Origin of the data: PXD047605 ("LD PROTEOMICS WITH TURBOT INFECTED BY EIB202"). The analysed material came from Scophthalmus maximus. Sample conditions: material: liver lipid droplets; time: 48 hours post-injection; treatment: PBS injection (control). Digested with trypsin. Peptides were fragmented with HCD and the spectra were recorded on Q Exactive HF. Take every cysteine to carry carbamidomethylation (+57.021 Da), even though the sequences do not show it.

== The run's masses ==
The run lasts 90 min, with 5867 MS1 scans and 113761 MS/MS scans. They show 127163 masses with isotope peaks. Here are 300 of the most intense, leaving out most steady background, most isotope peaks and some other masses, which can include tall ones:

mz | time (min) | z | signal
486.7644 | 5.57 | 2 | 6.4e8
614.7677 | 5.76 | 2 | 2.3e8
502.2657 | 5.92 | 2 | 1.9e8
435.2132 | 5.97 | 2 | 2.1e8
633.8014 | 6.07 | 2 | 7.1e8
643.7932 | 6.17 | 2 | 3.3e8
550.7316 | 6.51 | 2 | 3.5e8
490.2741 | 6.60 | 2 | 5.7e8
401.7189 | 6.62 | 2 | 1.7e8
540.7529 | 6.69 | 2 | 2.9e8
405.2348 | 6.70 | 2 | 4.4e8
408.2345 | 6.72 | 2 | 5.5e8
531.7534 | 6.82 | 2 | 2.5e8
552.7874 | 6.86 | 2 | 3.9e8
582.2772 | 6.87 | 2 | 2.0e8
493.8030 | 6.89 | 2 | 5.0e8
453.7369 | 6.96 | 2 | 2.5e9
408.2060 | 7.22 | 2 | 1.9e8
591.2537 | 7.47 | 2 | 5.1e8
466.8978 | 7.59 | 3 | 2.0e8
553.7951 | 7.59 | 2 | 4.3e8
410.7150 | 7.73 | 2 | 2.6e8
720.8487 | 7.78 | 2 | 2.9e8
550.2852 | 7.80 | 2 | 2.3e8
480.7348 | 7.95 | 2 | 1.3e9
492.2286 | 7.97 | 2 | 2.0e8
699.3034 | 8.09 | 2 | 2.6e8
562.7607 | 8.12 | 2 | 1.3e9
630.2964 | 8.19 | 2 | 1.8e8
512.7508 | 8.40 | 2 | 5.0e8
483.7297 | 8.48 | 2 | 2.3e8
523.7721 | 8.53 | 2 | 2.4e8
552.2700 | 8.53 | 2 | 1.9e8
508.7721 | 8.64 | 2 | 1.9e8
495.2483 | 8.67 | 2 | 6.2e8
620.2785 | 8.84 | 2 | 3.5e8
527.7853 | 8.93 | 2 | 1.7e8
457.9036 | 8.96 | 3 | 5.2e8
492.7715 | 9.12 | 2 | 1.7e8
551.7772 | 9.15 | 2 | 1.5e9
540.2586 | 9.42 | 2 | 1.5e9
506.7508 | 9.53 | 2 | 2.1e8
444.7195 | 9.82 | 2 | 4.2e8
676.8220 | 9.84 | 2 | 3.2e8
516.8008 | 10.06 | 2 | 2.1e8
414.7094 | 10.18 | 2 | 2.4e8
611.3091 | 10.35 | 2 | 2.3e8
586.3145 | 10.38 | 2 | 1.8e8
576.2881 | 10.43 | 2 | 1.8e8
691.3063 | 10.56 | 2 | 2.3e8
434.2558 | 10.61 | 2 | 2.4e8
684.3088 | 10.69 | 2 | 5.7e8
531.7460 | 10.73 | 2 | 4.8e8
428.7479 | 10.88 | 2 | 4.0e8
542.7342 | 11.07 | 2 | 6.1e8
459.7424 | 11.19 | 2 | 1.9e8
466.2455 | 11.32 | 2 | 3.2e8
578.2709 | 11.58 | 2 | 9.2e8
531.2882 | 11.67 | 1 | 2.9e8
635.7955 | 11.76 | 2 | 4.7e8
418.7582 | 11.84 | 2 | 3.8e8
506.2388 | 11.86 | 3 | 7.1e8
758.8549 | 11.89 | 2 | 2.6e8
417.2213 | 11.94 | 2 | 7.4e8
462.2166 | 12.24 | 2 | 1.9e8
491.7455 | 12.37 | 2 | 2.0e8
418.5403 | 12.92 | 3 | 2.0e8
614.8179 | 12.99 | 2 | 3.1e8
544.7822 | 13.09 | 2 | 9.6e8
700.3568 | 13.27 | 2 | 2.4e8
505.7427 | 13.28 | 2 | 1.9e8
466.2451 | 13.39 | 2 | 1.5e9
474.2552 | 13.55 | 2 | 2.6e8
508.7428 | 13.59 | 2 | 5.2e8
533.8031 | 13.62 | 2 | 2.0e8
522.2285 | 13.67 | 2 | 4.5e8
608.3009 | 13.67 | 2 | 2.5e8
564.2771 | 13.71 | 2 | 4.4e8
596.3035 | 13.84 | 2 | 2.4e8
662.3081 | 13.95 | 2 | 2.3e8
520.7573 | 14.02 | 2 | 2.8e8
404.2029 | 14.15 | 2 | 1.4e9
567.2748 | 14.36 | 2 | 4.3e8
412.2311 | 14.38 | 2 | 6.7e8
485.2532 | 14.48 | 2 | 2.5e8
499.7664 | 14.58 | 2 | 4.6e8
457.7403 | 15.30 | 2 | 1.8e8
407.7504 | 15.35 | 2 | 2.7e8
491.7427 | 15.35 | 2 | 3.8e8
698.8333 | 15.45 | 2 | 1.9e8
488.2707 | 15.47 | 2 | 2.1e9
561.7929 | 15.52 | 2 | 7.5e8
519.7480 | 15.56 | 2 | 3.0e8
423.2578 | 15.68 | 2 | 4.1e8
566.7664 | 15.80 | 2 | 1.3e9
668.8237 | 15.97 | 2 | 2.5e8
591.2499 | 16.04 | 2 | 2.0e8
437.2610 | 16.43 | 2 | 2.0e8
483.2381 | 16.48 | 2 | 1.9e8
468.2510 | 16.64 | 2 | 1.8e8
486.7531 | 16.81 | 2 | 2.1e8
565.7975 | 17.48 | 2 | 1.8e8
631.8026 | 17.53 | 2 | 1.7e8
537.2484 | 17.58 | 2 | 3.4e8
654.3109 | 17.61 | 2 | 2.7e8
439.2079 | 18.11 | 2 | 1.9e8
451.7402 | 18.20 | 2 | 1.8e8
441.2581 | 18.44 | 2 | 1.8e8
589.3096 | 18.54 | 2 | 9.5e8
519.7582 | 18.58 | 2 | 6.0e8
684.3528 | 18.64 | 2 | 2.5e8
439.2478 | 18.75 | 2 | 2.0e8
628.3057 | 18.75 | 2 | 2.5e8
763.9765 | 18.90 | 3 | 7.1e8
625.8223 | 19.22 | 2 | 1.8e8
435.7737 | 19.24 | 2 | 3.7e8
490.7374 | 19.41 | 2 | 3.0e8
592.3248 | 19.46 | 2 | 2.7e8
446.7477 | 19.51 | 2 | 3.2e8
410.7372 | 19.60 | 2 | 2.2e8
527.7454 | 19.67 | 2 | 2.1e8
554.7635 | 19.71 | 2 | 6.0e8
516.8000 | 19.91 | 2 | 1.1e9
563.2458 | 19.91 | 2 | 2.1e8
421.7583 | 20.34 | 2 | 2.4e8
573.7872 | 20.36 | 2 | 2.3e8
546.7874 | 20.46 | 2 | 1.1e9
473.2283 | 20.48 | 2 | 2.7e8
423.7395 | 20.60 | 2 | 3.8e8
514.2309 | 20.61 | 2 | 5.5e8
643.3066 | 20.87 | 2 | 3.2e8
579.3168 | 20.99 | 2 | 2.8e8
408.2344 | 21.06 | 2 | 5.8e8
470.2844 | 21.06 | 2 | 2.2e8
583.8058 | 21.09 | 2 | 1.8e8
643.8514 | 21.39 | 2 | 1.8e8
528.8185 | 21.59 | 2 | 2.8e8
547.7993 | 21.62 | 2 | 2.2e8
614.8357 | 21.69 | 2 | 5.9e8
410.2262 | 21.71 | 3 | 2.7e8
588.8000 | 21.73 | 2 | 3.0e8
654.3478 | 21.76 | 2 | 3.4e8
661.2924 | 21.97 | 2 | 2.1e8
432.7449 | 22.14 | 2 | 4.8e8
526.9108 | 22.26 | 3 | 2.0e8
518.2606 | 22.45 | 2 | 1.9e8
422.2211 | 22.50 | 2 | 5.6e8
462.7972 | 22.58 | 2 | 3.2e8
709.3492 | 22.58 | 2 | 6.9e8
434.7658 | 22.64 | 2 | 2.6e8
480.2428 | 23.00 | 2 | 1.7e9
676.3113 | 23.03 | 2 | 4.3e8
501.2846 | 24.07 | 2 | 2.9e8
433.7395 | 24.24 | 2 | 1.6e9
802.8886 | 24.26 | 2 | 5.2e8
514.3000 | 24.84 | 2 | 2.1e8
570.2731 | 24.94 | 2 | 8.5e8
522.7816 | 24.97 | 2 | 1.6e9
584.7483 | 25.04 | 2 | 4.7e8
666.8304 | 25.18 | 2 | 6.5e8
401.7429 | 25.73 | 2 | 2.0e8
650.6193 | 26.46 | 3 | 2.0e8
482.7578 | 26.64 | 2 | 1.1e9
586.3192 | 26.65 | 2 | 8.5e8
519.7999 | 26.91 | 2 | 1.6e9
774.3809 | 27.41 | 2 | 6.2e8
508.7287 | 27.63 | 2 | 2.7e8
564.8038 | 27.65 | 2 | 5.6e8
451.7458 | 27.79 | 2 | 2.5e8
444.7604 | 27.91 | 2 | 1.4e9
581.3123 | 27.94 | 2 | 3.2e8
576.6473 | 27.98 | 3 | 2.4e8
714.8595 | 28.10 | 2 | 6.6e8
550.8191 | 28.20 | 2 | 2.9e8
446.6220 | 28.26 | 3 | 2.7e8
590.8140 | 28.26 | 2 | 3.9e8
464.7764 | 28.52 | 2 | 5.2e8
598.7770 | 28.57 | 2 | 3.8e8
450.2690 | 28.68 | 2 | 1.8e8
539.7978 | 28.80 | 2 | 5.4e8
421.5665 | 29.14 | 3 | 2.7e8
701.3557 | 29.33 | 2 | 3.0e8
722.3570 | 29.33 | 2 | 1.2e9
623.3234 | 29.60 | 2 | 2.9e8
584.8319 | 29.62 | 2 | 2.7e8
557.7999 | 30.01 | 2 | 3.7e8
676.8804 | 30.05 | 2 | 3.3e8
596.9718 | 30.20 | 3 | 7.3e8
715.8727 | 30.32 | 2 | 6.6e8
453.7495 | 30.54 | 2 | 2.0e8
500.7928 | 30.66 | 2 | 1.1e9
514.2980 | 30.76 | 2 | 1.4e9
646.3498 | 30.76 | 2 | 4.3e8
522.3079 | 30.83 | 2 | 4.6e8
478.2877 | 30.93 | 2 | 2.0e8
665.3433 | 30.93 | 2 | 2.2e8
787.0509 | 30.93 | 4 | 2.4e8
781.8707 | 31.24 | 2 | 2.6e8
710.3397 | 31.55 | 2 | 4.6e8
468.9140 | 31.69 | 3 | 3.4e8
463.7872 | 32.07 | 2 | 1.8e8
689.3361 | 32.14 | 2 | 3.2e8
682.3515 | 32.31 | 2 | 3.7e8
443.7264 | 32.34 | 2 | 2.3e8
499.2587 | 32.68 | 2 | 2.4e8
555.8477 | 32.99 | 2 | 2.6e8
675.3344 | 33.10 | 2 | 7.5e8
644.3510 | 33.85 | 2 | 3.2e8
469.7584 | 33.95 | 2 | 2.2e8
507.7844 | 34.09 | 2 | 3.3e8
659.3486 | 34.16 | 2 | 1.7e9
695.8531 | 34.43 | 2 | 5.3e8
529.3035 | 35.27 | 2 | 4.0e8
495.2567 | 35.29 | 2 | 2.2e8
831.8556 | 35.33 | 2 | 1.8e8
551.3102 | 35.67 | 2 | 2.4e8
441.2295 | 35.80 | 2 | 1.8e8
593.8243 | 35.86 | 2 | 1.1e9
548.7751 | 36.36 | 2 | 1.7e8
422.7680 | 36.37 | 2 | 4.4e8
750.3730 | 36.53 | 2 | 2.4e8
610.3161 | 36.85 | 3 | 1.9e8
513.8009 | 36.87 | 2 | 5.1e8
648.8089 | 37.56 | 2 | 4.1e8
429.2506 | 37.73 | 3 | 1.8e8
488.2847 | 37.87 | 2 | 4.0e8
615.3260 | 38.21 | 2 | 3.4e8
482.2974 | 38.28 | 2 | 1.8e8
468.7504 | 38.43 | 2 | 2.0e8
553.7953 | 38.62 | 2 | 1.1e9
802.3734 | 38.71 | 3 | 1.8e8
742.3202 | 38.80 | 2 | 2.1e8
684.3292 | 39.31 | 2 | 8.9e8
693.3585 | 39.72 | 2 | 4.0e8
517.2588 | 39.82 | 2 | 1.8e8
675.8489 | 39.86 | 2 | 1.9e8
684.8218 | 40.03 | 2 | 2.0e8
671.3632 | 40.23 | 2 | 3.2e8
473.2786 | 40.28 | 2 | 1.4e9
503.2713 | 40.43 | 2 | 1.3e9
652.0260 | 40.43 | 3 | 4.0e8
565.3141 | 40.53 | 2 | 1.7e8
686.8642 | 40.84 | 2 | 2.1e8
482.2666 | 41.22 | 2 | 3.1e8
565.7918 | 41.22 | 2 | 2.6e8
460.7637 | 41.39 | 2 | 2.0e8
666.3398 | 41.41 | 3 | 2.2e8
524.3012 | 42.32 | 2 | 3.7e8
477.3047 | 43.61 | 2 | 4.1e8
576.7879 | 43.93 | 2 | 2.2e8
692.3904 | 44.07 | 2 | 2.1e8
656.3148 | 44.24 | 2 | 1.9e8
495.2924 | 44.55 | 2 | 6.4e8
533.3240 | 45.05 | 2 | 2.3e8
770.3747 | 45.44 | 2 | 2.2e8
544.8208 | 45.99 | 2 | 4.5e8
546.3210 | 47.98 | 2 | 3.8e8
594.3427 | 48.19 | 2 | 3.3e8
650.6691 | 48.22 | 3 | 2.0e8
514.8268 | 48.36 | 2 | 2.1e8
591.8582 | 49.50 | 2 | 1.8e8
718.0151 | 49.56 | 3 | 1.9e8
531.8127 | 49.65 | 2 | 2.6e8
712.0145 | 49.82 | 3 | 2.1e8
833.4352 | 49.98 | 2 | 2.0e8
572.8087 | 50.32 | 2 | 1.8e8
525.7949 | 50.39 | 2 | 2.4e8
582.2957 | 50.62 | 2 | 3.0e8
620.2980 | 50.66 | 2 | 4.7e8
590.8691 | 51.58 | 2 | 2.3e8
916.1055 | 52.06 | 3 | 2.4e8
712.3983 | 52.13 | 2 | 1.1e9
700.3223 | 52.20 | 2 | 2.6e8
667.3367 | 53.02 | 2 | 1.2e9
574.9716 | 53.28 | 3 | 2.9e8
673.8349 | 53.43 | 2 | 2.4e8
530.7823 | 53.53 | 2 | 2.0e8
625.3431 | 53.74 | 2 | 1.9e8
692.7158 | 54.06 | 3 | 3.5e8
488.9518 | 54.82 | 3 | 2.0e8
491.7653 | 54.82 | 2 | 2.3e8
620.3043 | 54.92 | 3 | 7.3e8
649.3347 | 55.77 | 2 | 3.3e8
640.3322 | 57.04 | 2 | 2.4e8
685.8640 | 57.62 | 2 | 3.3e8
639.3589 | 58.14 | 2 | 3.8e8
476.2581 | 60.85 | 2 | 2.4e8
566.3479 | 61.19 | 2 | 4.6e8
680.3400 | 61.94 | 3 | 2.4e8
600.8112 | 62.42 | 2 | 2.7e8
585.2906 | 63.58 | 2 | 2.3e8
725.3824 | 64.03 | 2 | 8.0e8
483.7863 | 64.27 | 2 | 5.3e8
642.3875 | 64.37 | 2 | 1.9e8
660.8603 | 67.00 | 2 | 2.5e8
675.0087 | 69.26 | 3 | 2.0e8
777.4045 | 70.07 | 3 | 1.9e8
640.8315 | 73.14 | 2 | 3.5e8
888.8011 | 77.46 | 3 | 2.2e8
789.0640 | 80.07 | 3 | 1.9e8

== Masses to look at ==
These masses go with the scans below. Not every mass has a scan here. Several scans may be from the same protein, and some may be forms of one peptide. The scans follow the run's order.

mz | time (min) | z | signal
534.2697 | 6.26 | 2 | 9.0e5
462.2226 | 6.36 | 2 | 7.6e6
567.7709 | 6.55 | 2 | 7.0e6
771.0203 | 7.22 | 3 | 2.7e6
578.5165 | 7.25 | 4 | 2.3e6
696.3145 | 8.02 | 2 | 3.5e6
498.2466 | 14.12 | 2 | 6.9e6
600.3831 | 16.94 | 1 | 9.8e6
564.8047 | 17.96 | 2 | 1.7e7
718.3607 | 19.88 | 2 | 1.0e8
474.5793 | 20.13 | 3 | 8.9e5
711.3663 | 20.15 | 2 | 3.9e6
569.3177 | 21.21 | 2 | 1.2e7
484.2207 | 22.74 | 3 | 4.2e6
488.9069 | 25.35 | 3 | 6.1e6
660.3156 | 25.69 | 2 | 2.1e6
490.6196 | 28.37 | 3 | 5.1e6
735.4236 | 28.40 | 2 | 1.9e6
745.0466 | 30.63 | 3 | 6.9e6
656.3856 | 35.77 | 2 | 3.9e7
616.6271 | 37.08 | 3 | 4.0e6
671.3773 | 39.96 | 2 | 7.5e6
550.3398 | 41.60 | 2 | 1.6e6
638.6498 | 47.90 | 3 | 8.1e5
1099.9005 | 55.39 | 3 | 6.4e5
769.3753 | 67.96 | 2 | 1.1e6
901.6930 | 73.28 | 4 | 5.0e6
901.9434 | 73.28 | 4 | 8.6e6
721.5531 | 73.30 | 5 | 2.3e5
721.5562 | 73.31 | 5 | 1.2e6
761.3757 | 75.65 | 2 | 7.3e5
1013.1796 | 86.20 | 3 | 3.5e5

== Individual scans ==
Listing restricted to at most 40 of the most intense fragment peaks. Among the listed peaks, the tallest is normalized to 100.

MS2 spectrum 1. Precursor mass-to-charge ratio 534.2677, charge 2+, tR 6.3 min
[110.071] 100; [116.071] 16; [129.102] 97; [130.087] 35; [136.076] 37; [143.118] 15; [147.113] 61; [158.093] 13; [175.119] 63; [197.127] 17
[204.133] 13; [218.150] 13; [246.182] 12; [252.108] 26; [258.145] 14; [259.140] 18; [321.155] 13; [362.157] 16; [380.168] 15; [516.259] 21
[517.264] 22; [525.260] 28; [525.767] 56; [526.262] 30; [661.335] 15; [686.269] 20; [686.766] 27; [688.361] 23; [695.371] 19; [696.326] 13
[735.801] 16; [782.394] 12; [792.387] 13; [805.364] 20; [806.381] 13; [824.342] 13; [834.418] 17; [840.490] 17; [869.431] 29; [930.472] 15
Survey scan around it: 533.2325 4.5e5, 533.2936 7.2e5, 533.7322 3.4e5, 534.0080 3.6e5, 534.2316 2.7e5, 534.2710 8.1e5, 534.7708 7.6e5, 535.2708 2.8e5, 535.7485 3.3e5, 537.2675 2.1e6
Matched peaks: 110.071 = H immonium, 129.102 = y_1-H2O+, 147.113 = y_1+, 130.087 = y_1-NH3+, 525.260 = p-H2O++, 252.108 = b_2+, 688.361 = y_6+, 362.157 = b_3-H2O+, 930.472 = y_8+, 380.168 = b_3+, 661.335 = b_6+, 258.145 = y_2-H2O+, 792.387 = b_7+
Peptide call: HNQPLAMEK
How sure: very high

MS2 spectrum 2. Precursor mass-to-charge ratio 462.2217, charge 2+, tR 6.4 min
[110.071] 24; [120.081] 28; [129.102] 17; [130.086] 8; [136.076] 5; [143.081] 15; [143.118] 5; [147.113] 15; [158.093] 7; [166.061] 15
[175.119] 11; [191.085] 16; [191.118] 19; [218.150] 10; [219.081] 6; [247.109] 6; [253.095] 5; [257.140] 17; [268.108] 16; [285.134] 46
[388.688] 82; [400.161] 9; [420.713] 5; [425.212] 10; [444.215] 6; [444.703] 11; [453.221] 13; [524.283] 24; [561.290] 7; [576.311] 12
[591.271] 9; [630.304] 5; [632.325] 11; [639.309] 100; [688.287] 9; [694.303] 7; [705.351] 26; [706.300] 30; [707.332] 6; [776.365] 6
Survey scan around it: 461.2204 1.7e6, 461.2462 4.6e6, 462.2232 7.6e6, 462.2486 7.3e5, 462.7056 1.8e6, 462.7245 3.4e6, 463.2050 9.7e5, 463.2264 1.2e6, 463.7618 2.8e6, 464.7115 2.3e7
Matched peaks: 639.309 = y_5+, 388.688 = y_6++, 285.134 = b_2+, 120.081 = F immonium, 110.071 = H immonium, 524.283 = y_4+, 257.140 = a_2+, 453.221 = p-H2O++, 175.119 = y_1+, 425.212 = y_3+, 400.161 = b_3+, 158.093 = y_1-NH3+, 776.365 = y_6+, 136.076 = Y immonium, 253.095 = HD internal
Peptide call: FHDVYSR
How sure: very high

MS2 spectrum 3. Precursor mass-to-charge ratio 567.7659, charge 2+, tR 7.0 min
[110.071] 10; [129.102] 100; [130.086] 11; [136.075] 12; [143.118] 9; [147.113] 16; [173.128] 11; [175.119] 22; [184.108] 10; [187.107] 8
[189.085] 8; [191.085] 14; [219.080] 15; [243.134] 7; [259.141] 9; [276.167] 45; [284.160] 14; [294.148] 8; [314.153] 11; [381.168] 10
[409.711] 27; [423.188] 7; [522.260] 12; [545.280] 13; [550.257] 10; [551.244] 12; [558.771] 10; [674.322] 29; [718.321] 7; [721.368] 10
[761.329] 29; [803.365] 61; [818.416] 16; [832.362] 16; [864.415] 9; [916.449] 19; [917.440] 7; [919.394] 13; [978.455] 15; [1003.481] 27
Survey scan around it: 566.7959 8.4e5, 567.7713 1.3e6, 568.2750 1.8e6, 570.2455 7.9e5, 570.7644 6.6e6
Matched peaks: 803.365 = y_6+, 674.322 = y_5+, 1003.481 = y_8+, 175.119 = y_1+, 916.449 = y_7+, 219.080 = b_2+, 191.085 = a_2+, 545.280 = y_4+, 314.153 = b_3-H2O+
Peptide call: MSIEEQNQR
How sure: very high

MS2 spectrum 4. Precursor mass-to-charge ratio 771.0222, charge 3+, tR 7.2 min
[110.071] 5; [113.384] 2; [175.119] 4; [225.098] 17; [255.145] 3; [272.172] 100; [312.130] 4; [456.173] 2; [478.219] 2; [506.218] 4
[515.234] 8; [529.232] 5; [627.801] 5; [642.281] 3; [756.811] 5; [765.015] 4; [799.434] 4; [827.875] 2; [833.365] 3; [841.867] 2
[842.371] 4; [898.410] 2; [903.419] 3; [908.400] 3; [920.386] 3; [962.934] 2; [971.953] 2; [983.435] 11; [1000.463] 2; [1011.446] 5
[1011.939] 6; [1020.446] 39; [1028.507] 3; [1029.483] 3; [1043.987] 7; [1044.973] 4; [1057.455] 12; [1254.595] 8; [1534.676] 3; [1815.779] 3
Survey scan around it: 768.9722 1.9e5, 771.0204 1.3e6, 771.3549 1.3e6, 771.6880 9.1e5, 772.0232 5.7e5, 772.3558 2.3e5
Matched peaks: 272.172 = y_2+, 1020.446 = b_21++, 225.098 = b_2+, 1057.455 = b_11+, 1254.595 = y_12+, 1043.987 = y_21++, 1011.939 = b_21-NH3++, 529.232 = b_11++, 627.801 = y_12++, 110.071 = H immonium, 756.811 = b_16++, 1011.446 = b_21-H2O++, 765.015 = p-H2O+++, 799.434 = y_7+, 842.371 = b_18++ 13C, 175.119 = y_1+, 312.130 = b_3+, 1028.507 = y_10+, 903.419 = y_18++, 642.281 = b_13++, 920.386 = b_10+, 255.145 = y_2-NH3+, 898.410 = b_19++, 841.867 = b_18++, 1000.463 = y_20++, 971.953 = y_19++, 962.934 = b_20++, 456.173 = PEGGD internal
Peptide call: SHSGHGATQGHPEGGDGLLEDPR
How sure: very high

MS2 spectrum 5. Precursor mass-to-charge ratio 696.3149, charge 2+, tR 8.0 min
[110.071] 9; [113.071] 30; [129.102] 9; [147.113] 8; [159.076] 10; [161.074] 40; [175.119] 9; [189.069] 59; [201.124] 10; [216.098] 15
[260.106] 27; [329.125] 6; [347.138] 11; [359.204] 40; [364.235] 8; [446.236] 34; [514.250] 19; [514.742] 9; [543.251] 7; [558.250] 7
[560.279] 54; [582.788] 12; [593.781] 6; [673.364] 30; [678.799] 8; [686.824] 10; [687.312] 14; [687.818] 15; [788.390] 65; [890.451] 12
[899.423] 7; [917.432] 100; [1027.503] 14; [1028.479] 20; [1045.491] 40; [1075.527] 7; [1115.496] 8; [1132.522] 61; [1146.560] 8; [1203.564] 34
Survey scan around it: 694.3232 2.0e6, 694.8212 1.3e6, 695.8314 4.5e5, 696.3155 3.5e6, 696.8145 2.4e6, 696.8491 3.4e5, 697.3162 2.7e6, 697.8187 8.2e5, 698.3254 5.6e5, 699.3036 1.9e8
Matched peaks: 917.432 = y_8+, 788.390 = y_7+, 1132.522 = y_10+, 189.069 = b_2+, 560.279 = y_5+, 161.074 = a_2+, 359.204 = y_3+, 1045.491 = y_9+, 446.236 = y_4+, 1203.564 = y_11+, 673.364 = y_6+, 260.106 = b_3+, 216.098 = SQ internal, 687.818 = p-H2O++ 13C, 687.312 = p-H2O++, 347.138 = b_4+, 159.076 = AS internal, 175.119 = y_1+, 1115.496 = y_10-NH3+, 899.423 = y_8-H2O+, 543.251 = y_5-NH3+, 558.250 = y_10-NH3++, 329.125 = b_4-H2O+
Peptide call: GMASQEDINSPSR
How sure: very high

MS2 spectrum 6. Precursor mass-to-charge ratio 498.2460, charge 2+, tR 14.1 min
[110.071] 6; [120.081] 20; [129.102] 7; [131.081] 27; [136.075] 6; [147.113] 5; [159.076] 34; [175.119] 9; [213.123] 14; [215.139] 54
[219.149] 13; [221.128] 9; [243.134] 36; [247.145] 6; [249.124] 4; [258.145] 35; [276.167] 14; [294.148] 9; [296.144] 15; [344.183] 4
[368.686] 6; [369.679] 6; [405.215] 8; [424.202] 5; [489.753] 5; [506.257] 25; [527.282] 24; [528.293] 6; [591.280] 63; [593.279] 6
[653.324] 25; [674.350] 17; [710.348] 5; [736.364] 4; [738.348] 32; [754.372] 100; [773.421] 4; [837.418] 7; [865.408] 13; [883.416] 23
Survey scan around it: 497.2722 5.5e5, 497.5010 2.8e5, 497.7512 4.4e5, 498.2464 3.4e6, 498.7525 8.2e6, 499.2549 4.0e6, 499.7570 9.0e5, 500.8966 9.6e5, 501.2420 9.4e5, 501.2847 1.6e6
Matched peaks: 591.280 = y_5+, 258.145 = b_3+, 159.076 = b_2+, 738.348 = y_6+, 131.081 = a_2+, 527.282 = y_5-CH4SO+, 120.081 = F immonium, 674.350 = y_6-CH4SO+, 296.144 = y_5++, 294.148 = y_2+, 405.215 = b_4+, 129.102 = y_1-H2O+, 837.418 = y_7+, 369.679 = y_6++, 147.113 = y_1+, 773.421 = y_7-CH4SO+
Peptide call: SAVFPAEM[Oxidation]K
How sure: very high

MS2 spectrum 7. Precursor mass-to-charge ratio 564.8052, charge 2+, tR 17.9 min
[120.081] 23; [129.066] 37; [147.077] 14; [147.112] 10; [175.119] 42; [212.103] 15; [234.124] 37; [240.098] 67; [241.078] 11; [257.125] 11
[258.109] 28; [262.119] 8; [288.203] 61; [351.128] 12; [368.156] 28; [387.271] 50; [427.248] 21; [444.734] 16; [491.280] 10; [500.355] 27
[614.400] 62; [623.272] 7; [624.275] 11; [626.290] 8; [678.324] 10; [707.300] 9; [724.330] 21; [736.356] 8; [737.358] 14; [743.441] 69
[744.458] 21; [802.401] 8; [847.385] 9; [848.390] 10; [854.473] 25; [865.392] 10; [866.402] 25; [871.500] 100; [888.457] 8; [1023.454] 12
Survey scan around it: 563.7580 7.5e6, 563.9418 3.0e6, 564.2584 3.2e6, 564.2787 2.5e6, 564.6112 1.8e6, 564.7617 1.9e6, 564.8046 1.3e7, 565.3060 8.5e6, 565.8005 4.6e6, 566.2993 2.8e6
Matched peaks: 871.500 = y_7+, 743.441 = y_6+, 240.098 = b_2-H2O+, 614.400 = y_5+, 288.203 = y_2+, 387.271 = y_3+, 175.119 = y_1+, 258.109 = b_2+, 368.156 = b_3-H2O+, 500.355 = y_4+, 854.473 = y_7-NH3+, 427.248 = y_7-H2O++, 724.330 = b_6-H2O+, 257.125 = QQ internal, 491.280 = y_8-H2O++
Peptide call: EQQENLVLR
How sure: very high

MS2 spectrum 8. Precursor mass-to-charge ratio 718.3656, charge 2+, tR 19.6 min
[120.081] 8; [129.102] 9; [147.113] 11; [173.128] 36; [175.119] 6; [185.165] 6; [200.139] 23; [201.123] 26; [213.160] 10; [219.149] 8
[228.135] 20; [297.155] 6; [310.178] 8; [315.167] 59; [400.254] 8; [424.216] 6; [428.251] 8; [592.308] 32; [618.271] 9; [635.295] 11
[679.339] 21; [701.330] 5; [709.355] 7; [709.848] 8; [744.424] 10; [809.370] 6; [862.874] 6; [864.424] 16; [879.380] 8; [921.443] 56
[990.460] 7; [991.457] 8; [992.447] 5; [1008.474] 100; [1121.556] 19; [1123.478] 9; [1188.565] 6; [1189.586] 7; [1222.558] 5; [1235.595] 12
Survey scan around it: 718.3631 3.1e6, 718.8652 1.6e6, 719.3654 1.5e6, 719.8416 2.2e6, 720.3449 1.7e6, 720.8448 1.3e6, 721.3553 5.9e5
Matched peaks: 1008.474 = y_10+, 315.167 = b_3+, 921.443 = y_9+, 173.128 = a_2+, 592.308 = y_5+, 201.123 = b_2+, 200.139 = LN-CO internal, 679.339 = y_6+, 228.135 = LN internal, 1121.556 = y_11+, 864.424 = y_8+, 1235.595 = y_12+, 147.113 = y_1+, 129.102 = y_1-H2O+, 428.251 = b_4+, 991.457 = y_10-NH3+, 709.848 = p-NH3++, 310.178 = y_2+, 400.254 = a_4+, 709.355 = p-H2O++, 990.460 = y_10-H2O+, 424.216 = y_3+, 297.155 = b_3-H2O+
Peptide call: SLNLSGGQSPANYK
How sure: very high

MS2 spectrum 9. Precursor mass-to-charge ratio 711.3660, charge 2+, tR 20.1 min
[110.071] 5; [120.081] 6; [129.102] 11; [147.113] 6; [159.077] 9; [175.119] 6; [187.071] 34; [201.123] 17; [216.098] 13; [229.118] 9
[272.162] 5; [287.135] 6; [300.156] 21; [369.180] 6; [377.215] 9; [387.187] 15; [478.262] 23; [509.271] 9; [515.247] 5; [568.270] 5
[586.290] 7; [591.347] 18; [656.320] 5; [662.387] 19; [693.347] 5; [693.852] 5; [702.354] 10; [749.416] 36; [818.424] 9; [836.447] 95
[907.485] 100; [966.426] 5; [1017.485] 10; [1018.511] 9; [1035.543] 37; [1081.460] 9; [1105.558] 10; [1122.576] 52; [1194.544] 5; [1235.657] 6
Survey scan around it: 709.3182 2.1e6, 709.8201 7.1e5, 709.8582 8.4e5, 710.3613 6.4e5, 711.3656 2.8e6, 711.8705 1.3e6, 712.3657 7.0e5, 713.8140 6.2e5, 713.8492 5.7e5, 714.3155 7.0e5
Matched peaks: 907.485 = y_9+, 836.447 = y_8+, 1122.576 = y_11+, 1035.543 = y_10+, 749.416 = y_7+, 187.071 = b_2+, 478.262 = y_4+, 300.156 = b_3+, 662.387 = y_6+, 591.347 = y_5+, 201.123 = LS internal, 387.187 = b_4+, 216.098 = SQ internal, 702.354 = p-H2O++, 1105.558 = y_11-NH3+, 1018.511 = y_10-NH3+, 159.077 = a_2+, 509.271 = y_10-H2O++, 377.215 = y_3+, 586.290 = b_6+, 175.119 = y_1+, 287.135 = SQA internal, 369.180 = b_4-H2O+, 1235.657 = y_12+, 568.270 = b_6-H2O+, 272.162 = a_3+, 515.247 = b_5+
Peptide call: GELSQASSALTTTR
How sure: very high

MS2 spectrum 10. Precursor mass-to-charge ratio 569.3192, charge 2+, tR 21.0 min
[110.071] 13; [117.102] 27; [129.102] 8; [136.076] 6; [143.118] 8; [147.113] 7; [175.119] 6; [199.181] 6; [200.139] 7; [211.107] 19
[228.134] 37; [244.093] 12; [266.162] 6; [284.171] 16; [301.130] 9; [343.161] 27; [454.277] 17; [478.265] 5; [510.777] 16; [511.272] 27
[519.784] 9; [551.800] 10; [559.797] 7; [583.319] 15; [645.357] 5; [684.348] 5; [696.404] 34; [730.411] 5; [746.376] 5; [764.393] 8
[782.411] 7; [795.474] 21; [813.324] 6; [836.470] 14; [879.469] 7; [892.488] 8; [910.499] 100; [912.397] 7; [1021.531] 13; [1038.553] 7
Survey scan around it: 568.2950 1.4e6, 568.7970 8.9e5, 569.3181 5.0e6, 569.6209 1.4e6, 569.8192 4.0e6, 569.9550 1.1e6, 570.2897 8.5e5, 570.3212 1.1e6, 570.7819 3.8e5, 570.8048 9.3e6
Matched peaks: 910.499 = y_8+, 228.134 = b_2+, 696.404 = y_6+, 343.161 = b_3+, 511.272 = y_9-NH3++, 795.474 = y_7+, 211.107 = b_2-NH3+, 454.277 = y_4+, 510.777 = y_9-H2O++, 284.171 = y_2+, 583.319 = y_5+, 110.071 = H immonium, 1021.531 = y_9-NH3+, 244.093 = QD internal, 519.784 = y_9++, 892.488 = y_8-H2O+, 129.102 = y_1-H2O+, 147.113 = y_1+, 1038.553 = y_9+, 200.139 = a_2+, 266.162 = y_2-H2O+
Peptide call: VQDVLEGLHK
How sure: very high

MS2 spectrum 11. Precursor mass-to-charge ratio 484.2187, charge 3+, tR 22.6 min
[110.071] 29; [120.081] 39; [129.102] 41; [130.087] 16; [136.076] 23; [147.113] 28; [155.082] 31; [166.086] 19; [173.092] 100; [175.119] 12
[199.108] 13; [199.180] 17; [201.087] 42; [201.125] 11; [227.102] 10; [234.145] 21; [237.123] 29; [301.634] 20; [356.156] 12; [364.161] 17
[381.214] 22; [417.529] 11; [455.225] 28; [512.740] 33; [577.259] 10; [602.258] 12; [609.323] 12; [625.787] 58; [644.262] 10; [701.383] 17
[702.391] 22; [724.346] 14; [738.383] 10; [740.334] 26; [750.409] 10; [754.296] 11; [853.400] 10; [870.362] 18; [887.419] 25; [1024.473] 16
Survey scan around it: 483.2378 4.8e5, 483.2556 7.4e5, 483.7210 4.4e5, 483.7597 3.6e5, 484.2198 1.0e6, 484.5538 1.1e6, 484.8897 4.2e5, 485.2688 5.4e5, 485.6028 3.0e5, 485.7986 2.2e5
Matched peaks: 173.092 = a_2+, 625.787 = y_10++, 201.087 = b_2+, 129.102 = y_1-H2O+, 120.081 = F immonium, 512.740 = y_8++, 110.071 = H immonium, 147.113 = y_1+, 887.419 = y_7+, 136.076 = Y immonium, 381.214 = y_3+, 234.145 = y_2+, 364.161 = b_6++, 130.087 = y_1-NH3+, 1024.473 = y_8+, 724.346 = y_6+, 199.108 = EP-CO internal, 609.323 = y_5+, 417.529 = y_10+++, 227.102 = EP internal, 577.259 = y_9++
Peptide call: AEPEHYDLDFSK
How sure: high

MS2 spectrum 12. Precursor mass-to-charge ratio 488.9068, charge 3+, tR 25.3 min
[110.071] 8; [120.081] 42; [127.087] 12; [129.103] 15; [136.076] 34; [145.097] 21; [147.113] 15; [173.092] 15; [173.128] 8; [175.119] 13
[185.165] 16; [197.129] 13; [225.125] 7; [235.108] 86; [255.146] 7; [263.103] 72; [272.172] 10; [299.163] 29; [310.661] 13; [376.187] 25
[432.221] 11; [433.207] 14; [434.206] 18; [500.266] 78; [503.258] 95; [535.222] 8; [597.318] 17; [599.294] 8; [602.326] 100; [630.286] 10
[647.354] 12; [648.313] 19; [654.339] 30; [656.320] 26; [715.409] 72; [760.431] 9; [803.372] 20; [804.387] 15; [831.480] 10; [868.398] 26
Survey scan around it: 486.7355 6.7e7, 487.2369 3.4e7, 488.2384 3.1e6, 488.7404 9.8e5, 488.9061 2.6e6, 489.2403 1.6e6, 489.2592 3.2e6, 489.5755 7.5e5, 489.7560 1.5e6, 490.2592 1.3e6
Matched peaks: 500.266 = y_4+, 136.076 = Y immonium, 654.339 = y_6+, 299.163 = y_5++, 868.398 = b_8+, 648.313 = b_6+, 597.318 = y_5+, 175.119 = y_1+, 272.172 = y_2+, 535.222 = b_5+, 110.071 = H immonium, 255.146 = y_2-NH3+
Peptide call: DGPHQLYGPPMPR
How sure: very high

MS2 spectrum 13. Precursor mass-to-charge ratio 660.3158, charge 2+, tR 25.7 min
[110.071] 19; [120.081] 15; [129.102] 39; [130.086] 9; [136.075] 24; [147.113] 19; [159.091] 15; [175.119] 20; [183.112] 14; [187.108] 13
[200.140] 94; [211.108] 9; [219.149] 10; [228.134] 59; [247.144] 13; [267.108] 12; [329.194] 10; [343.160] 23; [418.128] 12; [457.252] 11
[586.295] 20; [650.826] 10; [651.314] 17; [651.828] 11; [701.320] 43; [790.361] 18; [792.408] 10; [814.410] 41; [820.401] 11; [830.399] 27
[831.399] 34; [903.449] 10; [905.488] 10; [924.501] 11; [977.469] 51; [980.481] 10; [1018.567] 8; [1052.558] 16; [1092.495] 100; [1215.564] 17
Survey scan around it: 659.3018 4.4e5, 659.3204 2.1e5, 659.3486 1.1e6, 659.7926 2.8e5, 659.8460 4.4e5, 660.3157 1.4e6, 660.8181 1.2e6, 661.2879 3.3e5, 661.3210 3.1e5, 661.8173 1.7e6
Matched peaks: 1092.495 = y_9+, 200.140 = a_2+, 228.134 = b_2+, 977.469 = y_8+, 701.320 = y_6+, 814.410 = y_7+, 136.075 = Y immonium, 343.160 = b_3+, 586.295 = y_5+, 175.119 = y_1+, 651.314 = p-H2O++, 457.252 = y_4+, 329.194 = y_3+, 211.108 = b_2-NH3+
Peptide call: NLDYLDEQGPR
How sure: very high

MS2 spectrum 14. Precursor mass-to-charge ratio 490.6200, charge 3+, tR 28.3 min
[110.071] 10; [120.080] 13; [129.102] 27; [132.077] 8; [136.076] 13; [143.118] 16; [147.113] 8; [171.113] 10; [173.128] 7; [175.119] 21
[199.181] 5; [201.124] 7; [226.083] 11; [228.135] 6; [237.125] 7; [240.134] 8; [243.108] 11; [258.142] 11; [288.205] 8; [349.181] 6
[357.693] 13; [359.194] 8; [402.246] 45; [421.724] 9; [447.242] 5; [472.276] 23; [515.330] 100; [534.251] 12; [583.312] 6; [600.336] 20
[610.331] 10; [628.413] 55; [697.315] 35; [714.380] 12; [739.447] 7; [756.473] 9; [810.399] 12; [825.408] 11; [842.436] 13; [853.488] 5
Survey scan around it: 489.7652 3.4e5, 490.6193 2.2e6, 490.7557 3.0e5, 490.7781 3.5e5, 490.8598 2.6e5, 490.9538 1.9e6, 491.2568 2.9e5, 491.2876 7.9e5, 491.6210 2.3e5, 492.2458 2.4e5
Matched peaks: 515.330 = y_4+, 628.413 = y_5+, 402.246 = y_3+, 472.276 = b_4+, 175.119 = y_1+, 600.336 = b_5+, 842.436 = b_7+, 357.693 = b_6++, 714.380 = b_6+, 258.142 = b_2+, 243.108 = QN internal, 825.408 = b_7-NH3+, 756.473 = y_6+, 421.724 = b_7++, 240.134 = b_2-H2O+, 288.205 = y_2+, 359.194 = b_3+, 739.447 = y_6-NH3+, 228.135 = IN internal, 583.312 = b_5-NH3+, 349.181 = b_6-NH3++, 853.488 = y_7-NH3+
Peptide call: KETLQNQLINIR
How sure: very high

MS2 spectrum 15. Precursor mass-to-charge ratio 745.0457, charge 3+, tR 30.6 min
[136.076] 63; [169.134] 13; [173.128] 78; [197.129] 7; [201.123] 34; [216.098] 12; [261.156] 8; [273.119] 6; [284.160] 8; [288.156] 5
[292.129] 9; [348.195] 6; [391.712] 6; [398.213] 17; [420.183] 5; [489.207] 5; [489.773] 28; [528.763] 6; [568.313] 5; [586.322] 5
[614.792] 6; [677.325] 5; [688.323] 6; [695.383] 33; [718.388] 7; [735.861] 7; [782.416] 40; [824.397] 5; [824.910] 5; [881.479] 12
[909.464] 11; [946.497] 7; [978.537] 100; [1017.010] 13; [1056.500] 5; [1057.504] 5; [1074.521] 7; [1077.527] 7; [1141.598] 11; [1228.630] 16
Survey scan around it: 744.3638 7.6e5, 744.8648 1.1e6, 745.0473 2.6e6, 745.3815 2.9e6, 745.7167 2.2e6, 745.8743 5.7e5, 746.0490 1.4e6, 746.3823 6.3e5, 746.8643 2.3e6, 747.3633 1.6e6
Matched peaks: 978.537 = y_9+, 173.128 = a_2+, 136.076 = Y immonium, 782.416 = y_7+, 201.123 = b_2+, 695.383 = y_6+, 489.773 = y_9++, 398.213 = y_3+, 1228.630 = y_11+, 169.134 = PV-CO internal, 1017.010 = y_18++, 881.479 = y_8+, 216.098 = SQ internal, 909.464 = y_16++, 1141.598 = y_10+, 292.129 = YQ internal, 261.156 = y_2+, 284.160 = PVS internal, 197.129 = PV internal, 1074.521 = b_10-H2O+, 348.195 = y_6++, 273.119 = SQG internal, 391.712 = y_7++, 586.322 = b_6+, 568.313 = b_6-H2O+, 288.156 = b_3+
Peptide call: SLSQGLYQQSYPVSPSIHNK
How sure: very high

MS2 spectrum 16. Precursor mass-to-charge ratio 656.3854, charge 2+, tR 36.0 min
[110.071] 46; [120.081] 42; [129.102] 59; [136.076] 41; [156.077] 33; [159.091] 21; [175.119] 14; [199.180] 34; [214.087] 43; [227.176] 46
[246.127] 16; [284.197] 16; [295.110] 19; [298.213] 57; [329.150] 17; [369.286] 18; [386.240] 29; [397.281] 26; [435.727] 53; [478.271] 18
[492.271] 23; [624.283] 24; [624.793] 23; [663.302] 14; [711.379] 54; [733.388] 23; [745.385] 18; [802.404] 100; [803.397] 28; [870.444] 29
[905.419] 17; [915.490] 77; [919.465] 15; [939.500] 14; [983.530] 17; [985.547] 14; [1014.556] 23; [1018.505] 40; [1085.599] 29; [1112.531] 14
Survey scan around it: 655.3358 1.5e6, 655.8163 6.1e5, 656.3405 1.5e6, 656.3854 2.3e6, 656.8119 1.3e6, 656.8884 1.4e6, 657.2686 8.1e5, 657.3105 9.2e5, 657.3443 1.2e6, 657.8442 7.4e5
Matched peaks: none made
Peptide call: unassigned

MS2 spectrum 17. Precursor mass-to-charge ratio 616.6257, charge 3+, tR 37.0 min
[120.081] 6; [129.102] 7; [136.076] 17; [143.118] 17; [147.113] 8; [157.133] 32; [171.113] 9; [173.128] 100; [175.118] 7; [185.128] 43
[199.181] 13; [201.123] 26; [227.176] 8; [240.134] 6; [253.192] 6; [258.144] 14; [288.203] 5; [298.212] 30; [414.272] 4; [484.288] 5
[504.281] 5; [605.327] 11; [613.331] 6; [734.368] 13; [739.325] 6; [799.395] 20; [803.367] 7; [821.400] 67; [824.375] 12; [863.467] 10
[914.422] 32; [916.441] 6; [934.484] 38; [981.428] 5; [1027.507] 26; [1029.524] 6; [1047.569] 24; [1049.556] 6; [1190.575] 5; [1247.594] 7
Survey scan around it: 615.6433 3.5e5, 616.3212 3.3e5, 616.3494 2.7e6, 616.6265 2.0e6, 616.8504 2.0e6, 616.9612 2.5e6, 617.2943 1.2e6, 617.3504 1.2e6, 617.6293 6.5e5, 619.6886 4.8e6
Matched peaks: 173.128 = a_2+, 914.422 = y_8+, 1027.507 = y_9+, 201.123 = b_2+, 799.395 = y_7+, 143.118 = LG-CO internal, 136.076 = Y immonium, 258.144 = b_3+, 824.375 = y_15++, 171.113 = LG internal, 147.113 = y_1+, 1247.594 = y_11+, 129.102 = y_1-H2O+, 739.325 = y_13++, 240.134 = b_3-H2O+, 613.331 = y_5+, 916.441 = b_9-H2O+, 484.288 = y_4+, 1190.575 = y_10+
Peptide call: SLGLDDGYLDGEESHIK
How sure: very high
Probably co-isolated: AILLSETSEIR/2 at m/z 616.35, with 175.118 = y_1+, 185.128 = b_2+, 288.203 = y_2+, 298.212 = b_3+, 504.281 = y_4+, 605.327 = y_5+, 734.368 = y_6+, 821.400 = y_7+, 934.484 = y_8+, 1047.569 = y_9+

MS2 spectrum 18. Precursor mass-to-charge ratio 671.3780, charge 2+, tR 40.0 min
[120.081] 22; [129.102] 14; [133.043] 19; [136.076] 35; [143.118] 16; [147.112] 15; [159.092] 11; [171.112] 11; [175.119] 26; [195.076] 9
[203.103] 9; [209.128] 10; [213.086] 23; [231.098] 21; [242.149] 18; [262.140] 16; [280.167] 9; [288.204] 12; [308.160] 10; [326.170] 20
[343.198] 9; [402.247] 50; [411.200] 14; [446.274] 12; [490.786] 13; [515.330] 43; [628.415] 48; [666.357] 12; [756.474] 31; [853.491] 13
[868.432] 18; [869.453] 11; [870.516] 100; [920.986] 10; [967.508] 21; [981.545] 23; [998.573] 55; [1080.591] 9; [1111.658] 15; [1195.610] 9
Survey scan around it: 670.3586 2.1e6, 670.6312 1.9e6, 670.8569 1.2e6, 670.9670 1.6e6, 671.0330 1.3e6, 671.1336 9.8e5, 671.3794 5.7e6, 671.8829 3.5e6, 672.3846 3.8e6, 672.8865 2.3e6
Against scan 14, the neutral mass is about 128.10 Da lighter. The peaks in common include that scan's y_1+, y_2+, y_3+, y_4+, y_5+ and y_6+. Moved by the same mass: scan 14's b_3+ to 231.098 (b_2+ here).
Matched peaks: 870.516 = y_7+, 998.573 = y_8+, 402.247 = y_3+, 628.415 = y_5+, 515.330 = y_4+, 756.474 = y_6+, 175.119 = y_1+, 981.545 = y_8-NH3+, 213.086 = b_2-H2O+, 231.098 = b_2+, 326.170 = b_3-H2O+, 242.149 = LQ internal, 1111.658 = y_9+, 853.491 = y_7-NH3+, 288.204 = y_2+, 203.103 = a_2+, 343.198 = TLQ internal
Peptide call: ETLQNQLINIR
How sure: very high

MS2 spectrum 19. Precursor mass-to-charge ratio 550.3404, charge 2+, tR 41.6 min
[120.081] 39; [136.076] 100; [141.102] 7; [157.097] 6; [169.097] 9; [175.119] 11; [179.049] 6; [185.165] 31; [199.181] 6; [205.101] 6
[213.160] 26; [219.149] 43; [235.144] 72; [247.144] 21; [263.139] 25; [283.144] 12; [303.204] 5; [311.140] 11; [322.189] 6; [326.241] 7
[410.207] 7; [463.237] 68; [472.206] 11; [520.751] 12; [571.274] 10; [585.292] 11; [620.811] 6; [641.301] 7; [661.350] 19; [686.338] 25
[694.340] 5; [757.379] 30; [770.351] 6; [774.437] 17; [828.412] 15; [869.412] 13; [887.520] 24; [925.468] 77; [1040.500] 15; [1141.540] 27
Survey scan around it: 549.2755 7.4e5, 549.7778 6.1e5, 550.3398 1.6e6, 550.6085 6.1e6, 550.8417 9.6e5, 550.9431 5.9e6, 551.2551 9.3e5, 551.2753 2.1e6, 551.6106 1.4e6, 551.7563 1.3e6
Matched peaks: 185.165 = a_2+, 213.160 = b_2+, 887.520 = y_9+, 661.350 = y_7+, 774.437 = y_8+, 326.241 = b_3+, 303.204 = y_3+
Peptide call: VIILGDSVVGK
How sure: high
Probably co-isolated: VYFVTDPAATLCHR/3 at m/z 550.61, with 175.119 = y_1+, 263.139 = b_2+, 410.207 = b_3+, 472.206 = y_3+, 585.292 = y_4+, 686.338 = y_5+, 757.379 = y_6+, 828.412 = y_7+, 925.468 = y_8+, 1040.500 = y_9+, 1141.540 = y_10+

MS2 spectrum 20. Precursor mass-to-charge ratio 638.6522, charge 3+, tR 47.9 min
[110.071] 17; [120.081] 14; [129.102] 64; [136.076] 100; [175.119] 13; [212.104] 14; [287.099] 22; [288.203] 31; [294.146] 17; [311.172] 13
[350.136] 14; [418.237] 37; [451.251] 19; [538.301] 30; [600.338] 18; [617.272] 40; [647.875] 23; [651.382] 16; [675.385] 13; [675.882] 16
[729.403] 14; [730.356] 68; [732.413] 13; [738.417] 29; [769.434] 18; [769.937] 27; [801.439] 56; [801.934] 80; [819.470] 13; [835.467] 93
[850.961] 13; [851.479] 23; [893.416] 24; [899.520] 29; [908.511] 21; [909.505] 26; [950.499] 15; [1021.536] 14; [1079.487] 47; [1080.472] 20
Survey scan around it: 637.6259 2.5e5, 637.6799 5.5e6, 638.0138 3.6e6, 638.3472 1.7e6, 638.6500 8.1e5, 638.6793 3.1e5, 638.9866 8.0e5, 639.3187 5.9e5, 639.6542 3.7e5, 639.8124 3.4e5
Matched peaks: 136.076 = Y immonium, 835.467 = y_7+, 730.356 = b_6+, 1079.487 = b_9+, 617.272 = b_5+, 418.237 = y_7++, 288.203 = y_2+, 538.301 = y_4+, 738.417 = y_6+, 893.416 = b_7+, 651.382 = y_5+, 950.499 = y_8+, 1021.536 = y_9+, 350.136 = YAD internal, 175.119 = y_1+
Peptide call: MRDDVIYADPSIYSLR
How sure: very high

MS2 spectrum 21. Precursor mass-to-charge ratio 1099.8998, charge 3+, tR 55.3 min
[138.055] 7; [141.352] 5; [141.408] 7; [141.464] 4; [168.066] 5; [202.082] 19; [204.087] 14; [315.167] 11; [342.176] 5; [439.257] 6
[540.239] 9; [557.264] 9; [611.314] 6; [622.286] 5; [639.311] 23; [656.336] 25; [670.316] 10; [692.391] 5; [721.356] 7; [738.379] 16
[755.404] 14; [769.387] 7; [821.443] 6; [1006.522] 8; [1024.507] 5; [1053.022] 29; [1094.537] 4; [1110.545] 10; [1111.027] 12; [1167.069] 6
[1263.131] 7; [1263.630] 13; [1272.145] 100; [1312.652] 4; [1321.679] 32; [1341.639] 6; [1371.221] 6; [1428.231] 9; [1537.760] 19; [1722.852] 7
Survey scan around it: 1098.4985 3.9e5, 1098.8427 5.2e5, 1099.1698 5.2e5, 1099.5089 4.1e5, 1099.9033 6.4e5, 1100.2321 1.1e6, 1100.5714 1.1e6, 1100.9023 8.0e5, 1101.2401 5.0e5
Matched peaks: 1272.145 = y_24++, 1321.679 = y_25++, 1053.022 = y_20++, 656.336 = b_6+, 639.311 = b_6-NH3+, 202.082 = b_2+, 1537.760 = y_13+, 738.379 = b_7-NH3+, 755.404 = b_7+, 1263.630 = y_24-NH3++, 315.167 = b_3+, 670.316 = y_5+, 557.264 = b_5+, 1428.231 = y_27++, 540.239 = b_5-NH3+, 1722.852 = y_16+, 769.387 = y_13++, 1263.131 = y_24-H2O++, 1371.221 = y_26++, 1341.639 = y_11+, 1167.069 = y_22++, 439.257 = PLLD internal, 1024.507 = y_19++, 342.176 = QNV internal
Peptide call: SNLQNVVPLLDGPVEGGAPVSSQQQLHEQEK
How sure: high

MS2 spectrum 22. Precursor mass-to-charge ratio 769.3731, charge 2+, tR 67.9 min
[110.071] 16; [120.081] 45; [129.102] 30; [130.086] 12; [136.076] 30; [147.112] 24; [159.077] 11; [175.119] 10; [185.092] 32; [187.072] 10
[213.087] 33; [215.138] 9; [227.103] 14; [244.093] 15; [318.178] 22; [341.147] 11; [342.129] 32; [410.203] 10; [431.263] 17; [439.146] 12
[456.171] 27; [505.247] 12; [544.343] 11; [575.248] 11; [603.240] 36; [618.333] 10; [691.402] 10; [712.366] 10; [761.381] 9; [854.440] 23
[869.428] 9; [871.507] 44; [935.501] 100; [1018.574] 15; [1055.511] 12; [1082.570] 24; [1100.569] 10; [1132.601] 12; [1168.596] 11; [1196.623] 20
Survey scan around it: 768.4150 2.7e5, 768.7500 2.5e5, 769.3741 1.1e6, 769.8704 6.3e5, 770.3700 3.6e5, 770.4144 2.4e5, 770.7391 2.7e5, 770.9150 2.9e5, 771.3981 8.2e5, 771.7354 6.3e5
Matched peaks: 935.501 = y_8+, 120.081 = F immonium, 871.507 = y_8-CH4SO+, 603.240 = b_5+, 213.087 = b_2+, 342.129 = b_3+, 185.092 = a_2+, 129.102 = y_1-H2O+, 456.171 = b_4+, 147.112 = y_1+, 1082.570 = y_9+, 318.178 = y_3+, 1196.623 = y_10+, 431.263 = y_4+, 1018.574 = y_9-CH4SO+, 244.093 = EN internal, 227.103 = PE internal, 505.247 = PFM[Oxidation]L internal, 439.146 = b_4-NH3+, 130.086 = y_1-NH3+, 575.248 = a_5+, 341.147 = PEN internal, 544.343 = y_5+, 618.333 = PFM[Oxidation]LL internal
Peptide call: DPENFPFM[Oxidation]LLGNK
How sure: very high

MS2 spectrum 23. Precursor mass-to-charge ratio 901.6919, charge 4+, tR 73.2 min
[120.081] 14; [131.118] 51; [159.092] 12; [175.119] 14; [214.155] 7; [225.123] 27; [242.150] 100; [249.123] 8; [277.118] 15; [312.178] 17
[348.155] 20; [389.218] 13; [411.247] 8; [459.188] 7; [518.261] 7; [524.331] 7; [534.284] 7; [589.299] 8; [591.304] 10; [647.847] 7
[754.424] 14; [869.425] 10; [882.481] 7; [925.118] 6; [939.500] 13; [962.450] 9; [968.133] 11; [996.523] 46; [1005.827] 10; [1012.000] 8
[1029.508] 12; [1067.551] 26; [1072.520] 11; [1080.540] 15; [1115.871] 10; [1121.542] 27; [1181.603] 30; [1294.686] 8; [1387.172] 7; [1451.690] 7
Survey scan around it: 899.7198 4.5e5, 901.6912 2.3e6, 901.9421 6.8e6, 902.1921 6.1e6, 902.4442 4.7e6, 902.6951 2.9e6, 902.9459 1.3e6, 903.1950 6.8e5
Matched peaks: 242.150 = b_2+, 996.523 = y_9+, 1181.603 = y_11+, 225.123 = b_2-NH3+, 1121.542 = y_30+++, 1067.551 = y_10+, 348.155 = FEA internal, 312.178 = y_2+, 1080.540 = y_19++, 277.118 = FE internal, 175.119 = y_1+, 120.081 = F immonium, 754.424 = y_6+, 389.218 = b_3+, 939.500 = y_8+, 1029.508 = y_28+++, 159.092 = W immonium, 1072.520 = y_29+++, 968.133 = y_26+++, 591.304 = y_11++, 1005.827 = y_27+++, 1294.686 = y_12+, 411.247 = y_3+, 1012.000 = y_18++, 589.299 = b_5+, 249.123 = FE-CO internal, 1387.172 = y_25++, 1451.690 = y_26++, 518.261 = b_4+, 214.155 = a_2+, 534.284 = y_10++, 524.331 = y_4+, 647.847 = y_12++, 882.481 = y_7+, 925.118 = y_25+++
Peptide call: LQFEALEDEANAIHGDLWEQLNAGGQTELVHR
How sure: very high

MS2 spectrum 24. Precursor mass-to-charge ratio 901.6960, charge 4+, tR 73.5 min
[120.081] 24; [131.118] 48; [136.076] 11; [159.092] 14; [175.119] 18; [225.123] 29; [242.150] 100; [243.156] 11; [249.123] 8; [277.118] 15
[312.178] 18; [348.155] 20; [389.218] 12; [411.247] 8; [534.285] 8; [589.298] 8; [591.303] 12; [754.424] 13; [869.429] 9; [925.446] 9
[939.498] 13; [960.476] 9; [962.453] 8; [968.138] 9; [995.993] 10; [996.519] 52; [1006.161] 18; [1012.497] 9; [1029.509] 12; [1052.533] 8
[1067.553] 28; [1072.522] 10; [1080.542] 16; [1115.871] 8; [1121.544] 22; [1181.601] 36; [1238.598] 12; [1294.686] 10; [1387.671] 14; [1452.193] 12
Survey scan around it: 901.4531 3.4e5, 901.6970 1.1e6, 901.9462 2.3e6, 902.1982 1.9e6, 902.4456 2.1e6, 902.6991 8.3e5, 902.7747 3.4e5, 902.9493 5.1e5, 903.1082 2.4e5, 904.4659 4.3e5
Same precursor as scan 23 and at about the same time. Recurring here: that scan's y_11+, y_11++, y_12+, y_19++, y_26+++, y_28+++, y_29+++ and y_30+++.
Matched peaks: 242.150 = b_2+, 996.519 = y_9+, 1181.601 = y_11+, 225.123 = b_2-NH3+, 1067.553 = y_10+, 120.081 = F immonium, 1121.544 = y_30+++, 348.155 = FEA internal, 175.119 = y_1+, 312.178 = y_2+, 1080.542 = y_19++, 277.118 = FE internal, 159.092 = W immonium, 754.424 = y_6+, 939.498 = y_8+, 389.218 = b_3+, 1029.509 = y_28+++, 591.303 = y_11++, 1072.522 = y_29+++, 1294.686 = y_12+, 925.446 = b_17-NH3++, 869.429 = y_15++, 968.138 = y_26+++, 411.247 = y_3+, 534.285 = y_10++, 589.298 = b_5+, 249.123 = FE-CO internal
Peptide call: LQFEALEDEANAIHGDLWEQLNAGGQTELVHR
How sure: very high

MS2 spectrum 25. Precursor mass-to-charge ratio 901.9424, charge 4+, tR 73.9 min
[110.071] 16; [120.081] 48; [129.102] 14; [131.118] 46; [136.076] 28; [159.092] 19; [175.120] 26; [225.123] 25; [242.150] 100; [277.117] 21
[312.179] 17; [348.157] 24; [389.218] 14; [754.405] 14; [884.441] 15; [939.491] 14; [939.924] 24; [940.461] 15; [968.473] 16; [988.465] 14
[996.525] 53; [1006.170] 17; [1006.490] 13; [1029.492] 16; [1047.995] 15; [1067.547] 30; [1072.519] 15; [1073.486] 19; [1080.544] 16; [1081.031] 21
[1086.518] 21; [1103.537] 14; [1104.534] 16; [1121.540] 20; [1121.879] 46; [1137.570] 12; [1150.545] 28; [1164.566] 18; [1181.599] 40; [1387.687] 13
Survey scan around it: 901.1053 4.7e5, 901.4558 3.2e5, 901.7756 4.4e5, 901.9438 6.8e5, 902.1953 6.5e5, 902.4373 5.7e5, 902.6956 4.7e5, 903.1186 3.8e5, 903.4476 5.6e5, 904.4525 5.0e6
Matched peaks: 242.150 = b_2+, 996.525 = y_9+, 120.081 = F immonium, 1121.879 = y_30+++ 13C, 1181.599 = y_11+, 1067.547 = y_10+, 175.120 = y_1+, 225.123 = b_2-NH3+, 348.157 = FEA internal, 277.117 = FE internal, 1121.540 = y_30+++, 159.092 = W immonium, 1164.566 = y_11-NH3+, 312.179 = y_2+, 1029.492 = y_28+++, 1080.544 = y_19++, 110.071 = H immonium, 1072.519 = y_29+++, 939.491 = y_8+, 389.218 = b_3+
Peptide call: LQFEALEDEANAIHGDLWEQLNAGGQTELVHR at M+1
How sure: very low
Other candidates: LQFEALEDEANAIHGDLWEQ[Deamidated]LNAGGQTELVHR (very low); LQFEALEDEAN[Deamidated]AIHGDLWEQLNAGGQTELVHR (very low); LQFEALEDEANAIHGDLWEQLN[Deamidated]AGGQTELVHR (very low)

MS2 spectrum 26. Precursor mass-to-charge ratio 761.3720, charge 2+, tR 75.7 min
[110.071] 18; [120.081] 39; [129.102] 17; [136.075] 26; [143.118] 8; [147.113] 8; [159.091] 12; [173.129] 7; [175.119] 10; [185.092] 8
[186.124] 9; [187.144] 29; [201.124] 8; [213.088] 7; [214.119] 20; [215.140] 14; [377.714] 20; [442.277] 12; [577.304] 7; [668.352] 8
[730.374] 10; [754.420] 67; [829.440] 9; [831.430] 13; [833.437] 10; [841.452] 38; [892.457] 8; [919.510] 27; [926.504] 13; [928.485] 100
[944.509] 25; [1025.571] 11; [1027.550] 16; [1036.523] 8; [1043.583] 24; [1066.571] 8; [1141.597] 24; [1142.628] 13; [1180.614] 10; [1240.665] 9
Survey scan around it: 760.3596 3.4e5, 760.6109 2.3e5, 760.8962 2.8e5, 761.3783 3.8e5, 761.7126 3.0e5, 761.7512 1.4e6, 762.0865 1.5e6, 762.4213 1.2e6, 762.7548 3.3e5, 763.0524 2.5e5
Relative to scan 22, the neutral mass is about 16.00 Da lighter. The peaks in common include scan 22's b_2+ and y_1+. Shifted by that mass: scan 22's y_8+ to 919.510, y_9+ to 1066.571, y_10+ to 1180.614.
Matched peaks: 120.081 = F immonium, 919.510 = y_8+, 129.102 = y_1-H2O+, 1180.614 = y_10+, 1066.571 = y_9+, 185.092 = a_2+, 147.113 = y_1+, 213.088 = b_2+
Peptide call: DPENFPFMLLGNK
How sure: high
Probably co-isolated: TLGPLADYLVVNVSSPNTPGLR/3 at m/z 761.75, with 175.119 = y_1+, 215.140 = b_2+, 442.277 = y_4+, 754.420 = y_7+, 831.430 = b_8+, 841.452 = y_8+, 928.485 = y_9+, 944.509 = b_9+, 1027.550 = y_10+, 1043.583 = b_10+, 1141.597 = y_11+, 1240.665 = y_12+

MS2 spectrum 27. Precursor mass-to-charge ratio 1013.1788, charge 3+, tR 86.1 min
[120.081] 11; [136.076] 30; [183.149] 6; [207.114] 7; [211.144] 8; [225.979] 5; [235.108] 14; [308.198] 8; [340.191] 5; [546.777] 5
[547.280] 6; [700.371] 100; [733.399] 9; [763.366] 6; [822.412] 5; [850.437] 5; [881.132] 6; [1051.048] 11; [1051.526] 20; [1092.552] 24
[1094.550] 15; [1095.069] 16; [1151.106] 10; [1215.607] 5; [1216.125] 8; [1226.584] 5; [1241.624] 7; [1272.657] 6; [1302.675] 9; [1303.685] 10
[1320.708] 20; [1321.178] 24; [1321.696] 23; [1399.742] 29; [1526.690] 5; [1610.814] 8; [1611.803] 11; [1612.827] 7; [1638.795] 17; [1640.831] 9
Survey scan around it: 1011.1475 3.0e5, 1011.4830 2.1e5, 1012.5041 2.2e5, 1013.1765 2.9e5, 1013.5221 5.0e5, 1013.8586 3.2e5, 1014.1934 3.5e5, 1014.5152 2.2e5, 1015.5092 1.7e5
Matched peaks: none made
Peptide call: no peptide assigned

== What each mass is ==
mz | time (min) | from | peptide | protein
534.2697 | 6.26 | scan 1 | HNQPLAMEK | plekha6
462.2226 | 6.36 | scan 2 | FHDVYSR | plekha6
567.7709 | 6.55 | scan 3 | MSIEEQNQR | plekha6
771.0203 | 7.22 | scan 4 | SHSGHGATQGHPEGGDGLLEDPR | plekha6
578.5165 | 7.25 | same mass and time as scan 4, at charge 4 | SHSGHGATQGHPEGGDGLLEDPR | plekha6
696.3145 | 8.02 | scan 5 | GMASQEDINSPSR | plekha6
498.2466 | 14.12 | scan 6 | SAVFPAEM[Oxidation]K | plekha6
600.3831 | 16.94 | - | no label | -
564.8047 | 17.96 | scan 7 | EQQENLVLR | plekha6
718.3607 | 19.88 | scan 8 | SLNLSGGQSPANYK | plekha6
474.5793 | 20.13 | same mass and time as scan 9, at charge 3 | GELSQASSALTTTR | plekha6
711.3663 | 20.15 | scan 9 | GELSQASSALTTTR | plekha6
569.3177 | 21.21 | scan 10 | VQDVLEGLHK | plekha6
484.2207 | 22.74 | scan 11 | AEPEHYDLDFSK | plekha6
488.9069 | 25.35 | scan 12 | DGPHQLYGPPMPR | plekha6
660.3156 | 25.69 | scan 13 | NLDYLDEQGPR | plekha6
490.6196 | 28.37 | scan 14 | KETLQNQLINIR | plekha6
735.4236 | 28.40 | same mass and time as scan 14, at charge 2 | KETLQNQLINIR | plekha6
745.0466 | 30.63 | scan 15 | SLSQGLYQQSYPVSPSIHNK | plekha6
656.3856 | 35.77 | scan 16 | no label | -
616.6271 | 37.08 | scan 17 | SLGLDDGYLDGEESHIK | plekha6
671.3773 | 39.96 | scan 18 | ETLQNQLINIR | plekha6
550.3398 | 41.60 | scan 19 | VIILGDSVVGK | a variant or close relative of Uncharacterized protein (A0A8D3DBN8)
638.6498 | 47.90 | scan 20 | MRDDVIYADPSIYSLR | plekha6
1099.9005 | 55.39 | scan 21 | SNLQNVVPLLDGPVEGGAPVSSQQQLHEQEK | plekha6
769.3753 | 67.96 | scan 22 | DPENFPFM[Oxidation]LLGNK | a variant or close relative of Uncharacterized protein (A0A8D3DBN8)
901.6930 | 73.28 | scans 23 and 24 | LQFEALEDEANAIHGDLWEQLNAGGQTELVHR | plekha6
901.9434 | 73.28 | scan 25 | LQFEALEDEANAIHGDLWEQLNAGGQTELVHR at M+1 (modification uncertain) | plekha6
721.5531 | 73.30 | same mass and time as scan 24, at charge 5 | LQFEALEDEANAIHGDLWEQLNAGGQTELVHR | plekha6
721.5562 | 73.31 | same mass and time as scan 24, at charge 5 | LQFEALEDEANAIHGDLWEQLNAGGQTELVHR | plekha6
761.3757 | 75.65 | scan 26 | DPENFPFMLLGNK | a variant or close relative of Uncharacterized protein (A0A8D3DBN8)
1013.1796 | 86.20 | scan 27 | no label | -

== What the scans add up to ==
- Scans 1, 2, 3, 4, 5, 6, 7, 8, 9, 10, 11, 12, 13, 14, 15, 17, 18, 20, 21, 23, 24 and 25: 20 peptides of PH domain-containing protein (plekha6, A0A8D2ZFF5). These scans cover residues 326-357, 388-400, 461-473, 537-552, 568-587, 599-616, 675-683, 688-745, 754-763, 862-878, 944-952, 955-963, 978-991, 1031-1042 and 1087-1117 of its 1187 residues.
- Scans 19, 22 and 26: 2 peptides of Uncharacterized protein (LOC118309760, A0A8D3DBN8) or of its close relatives.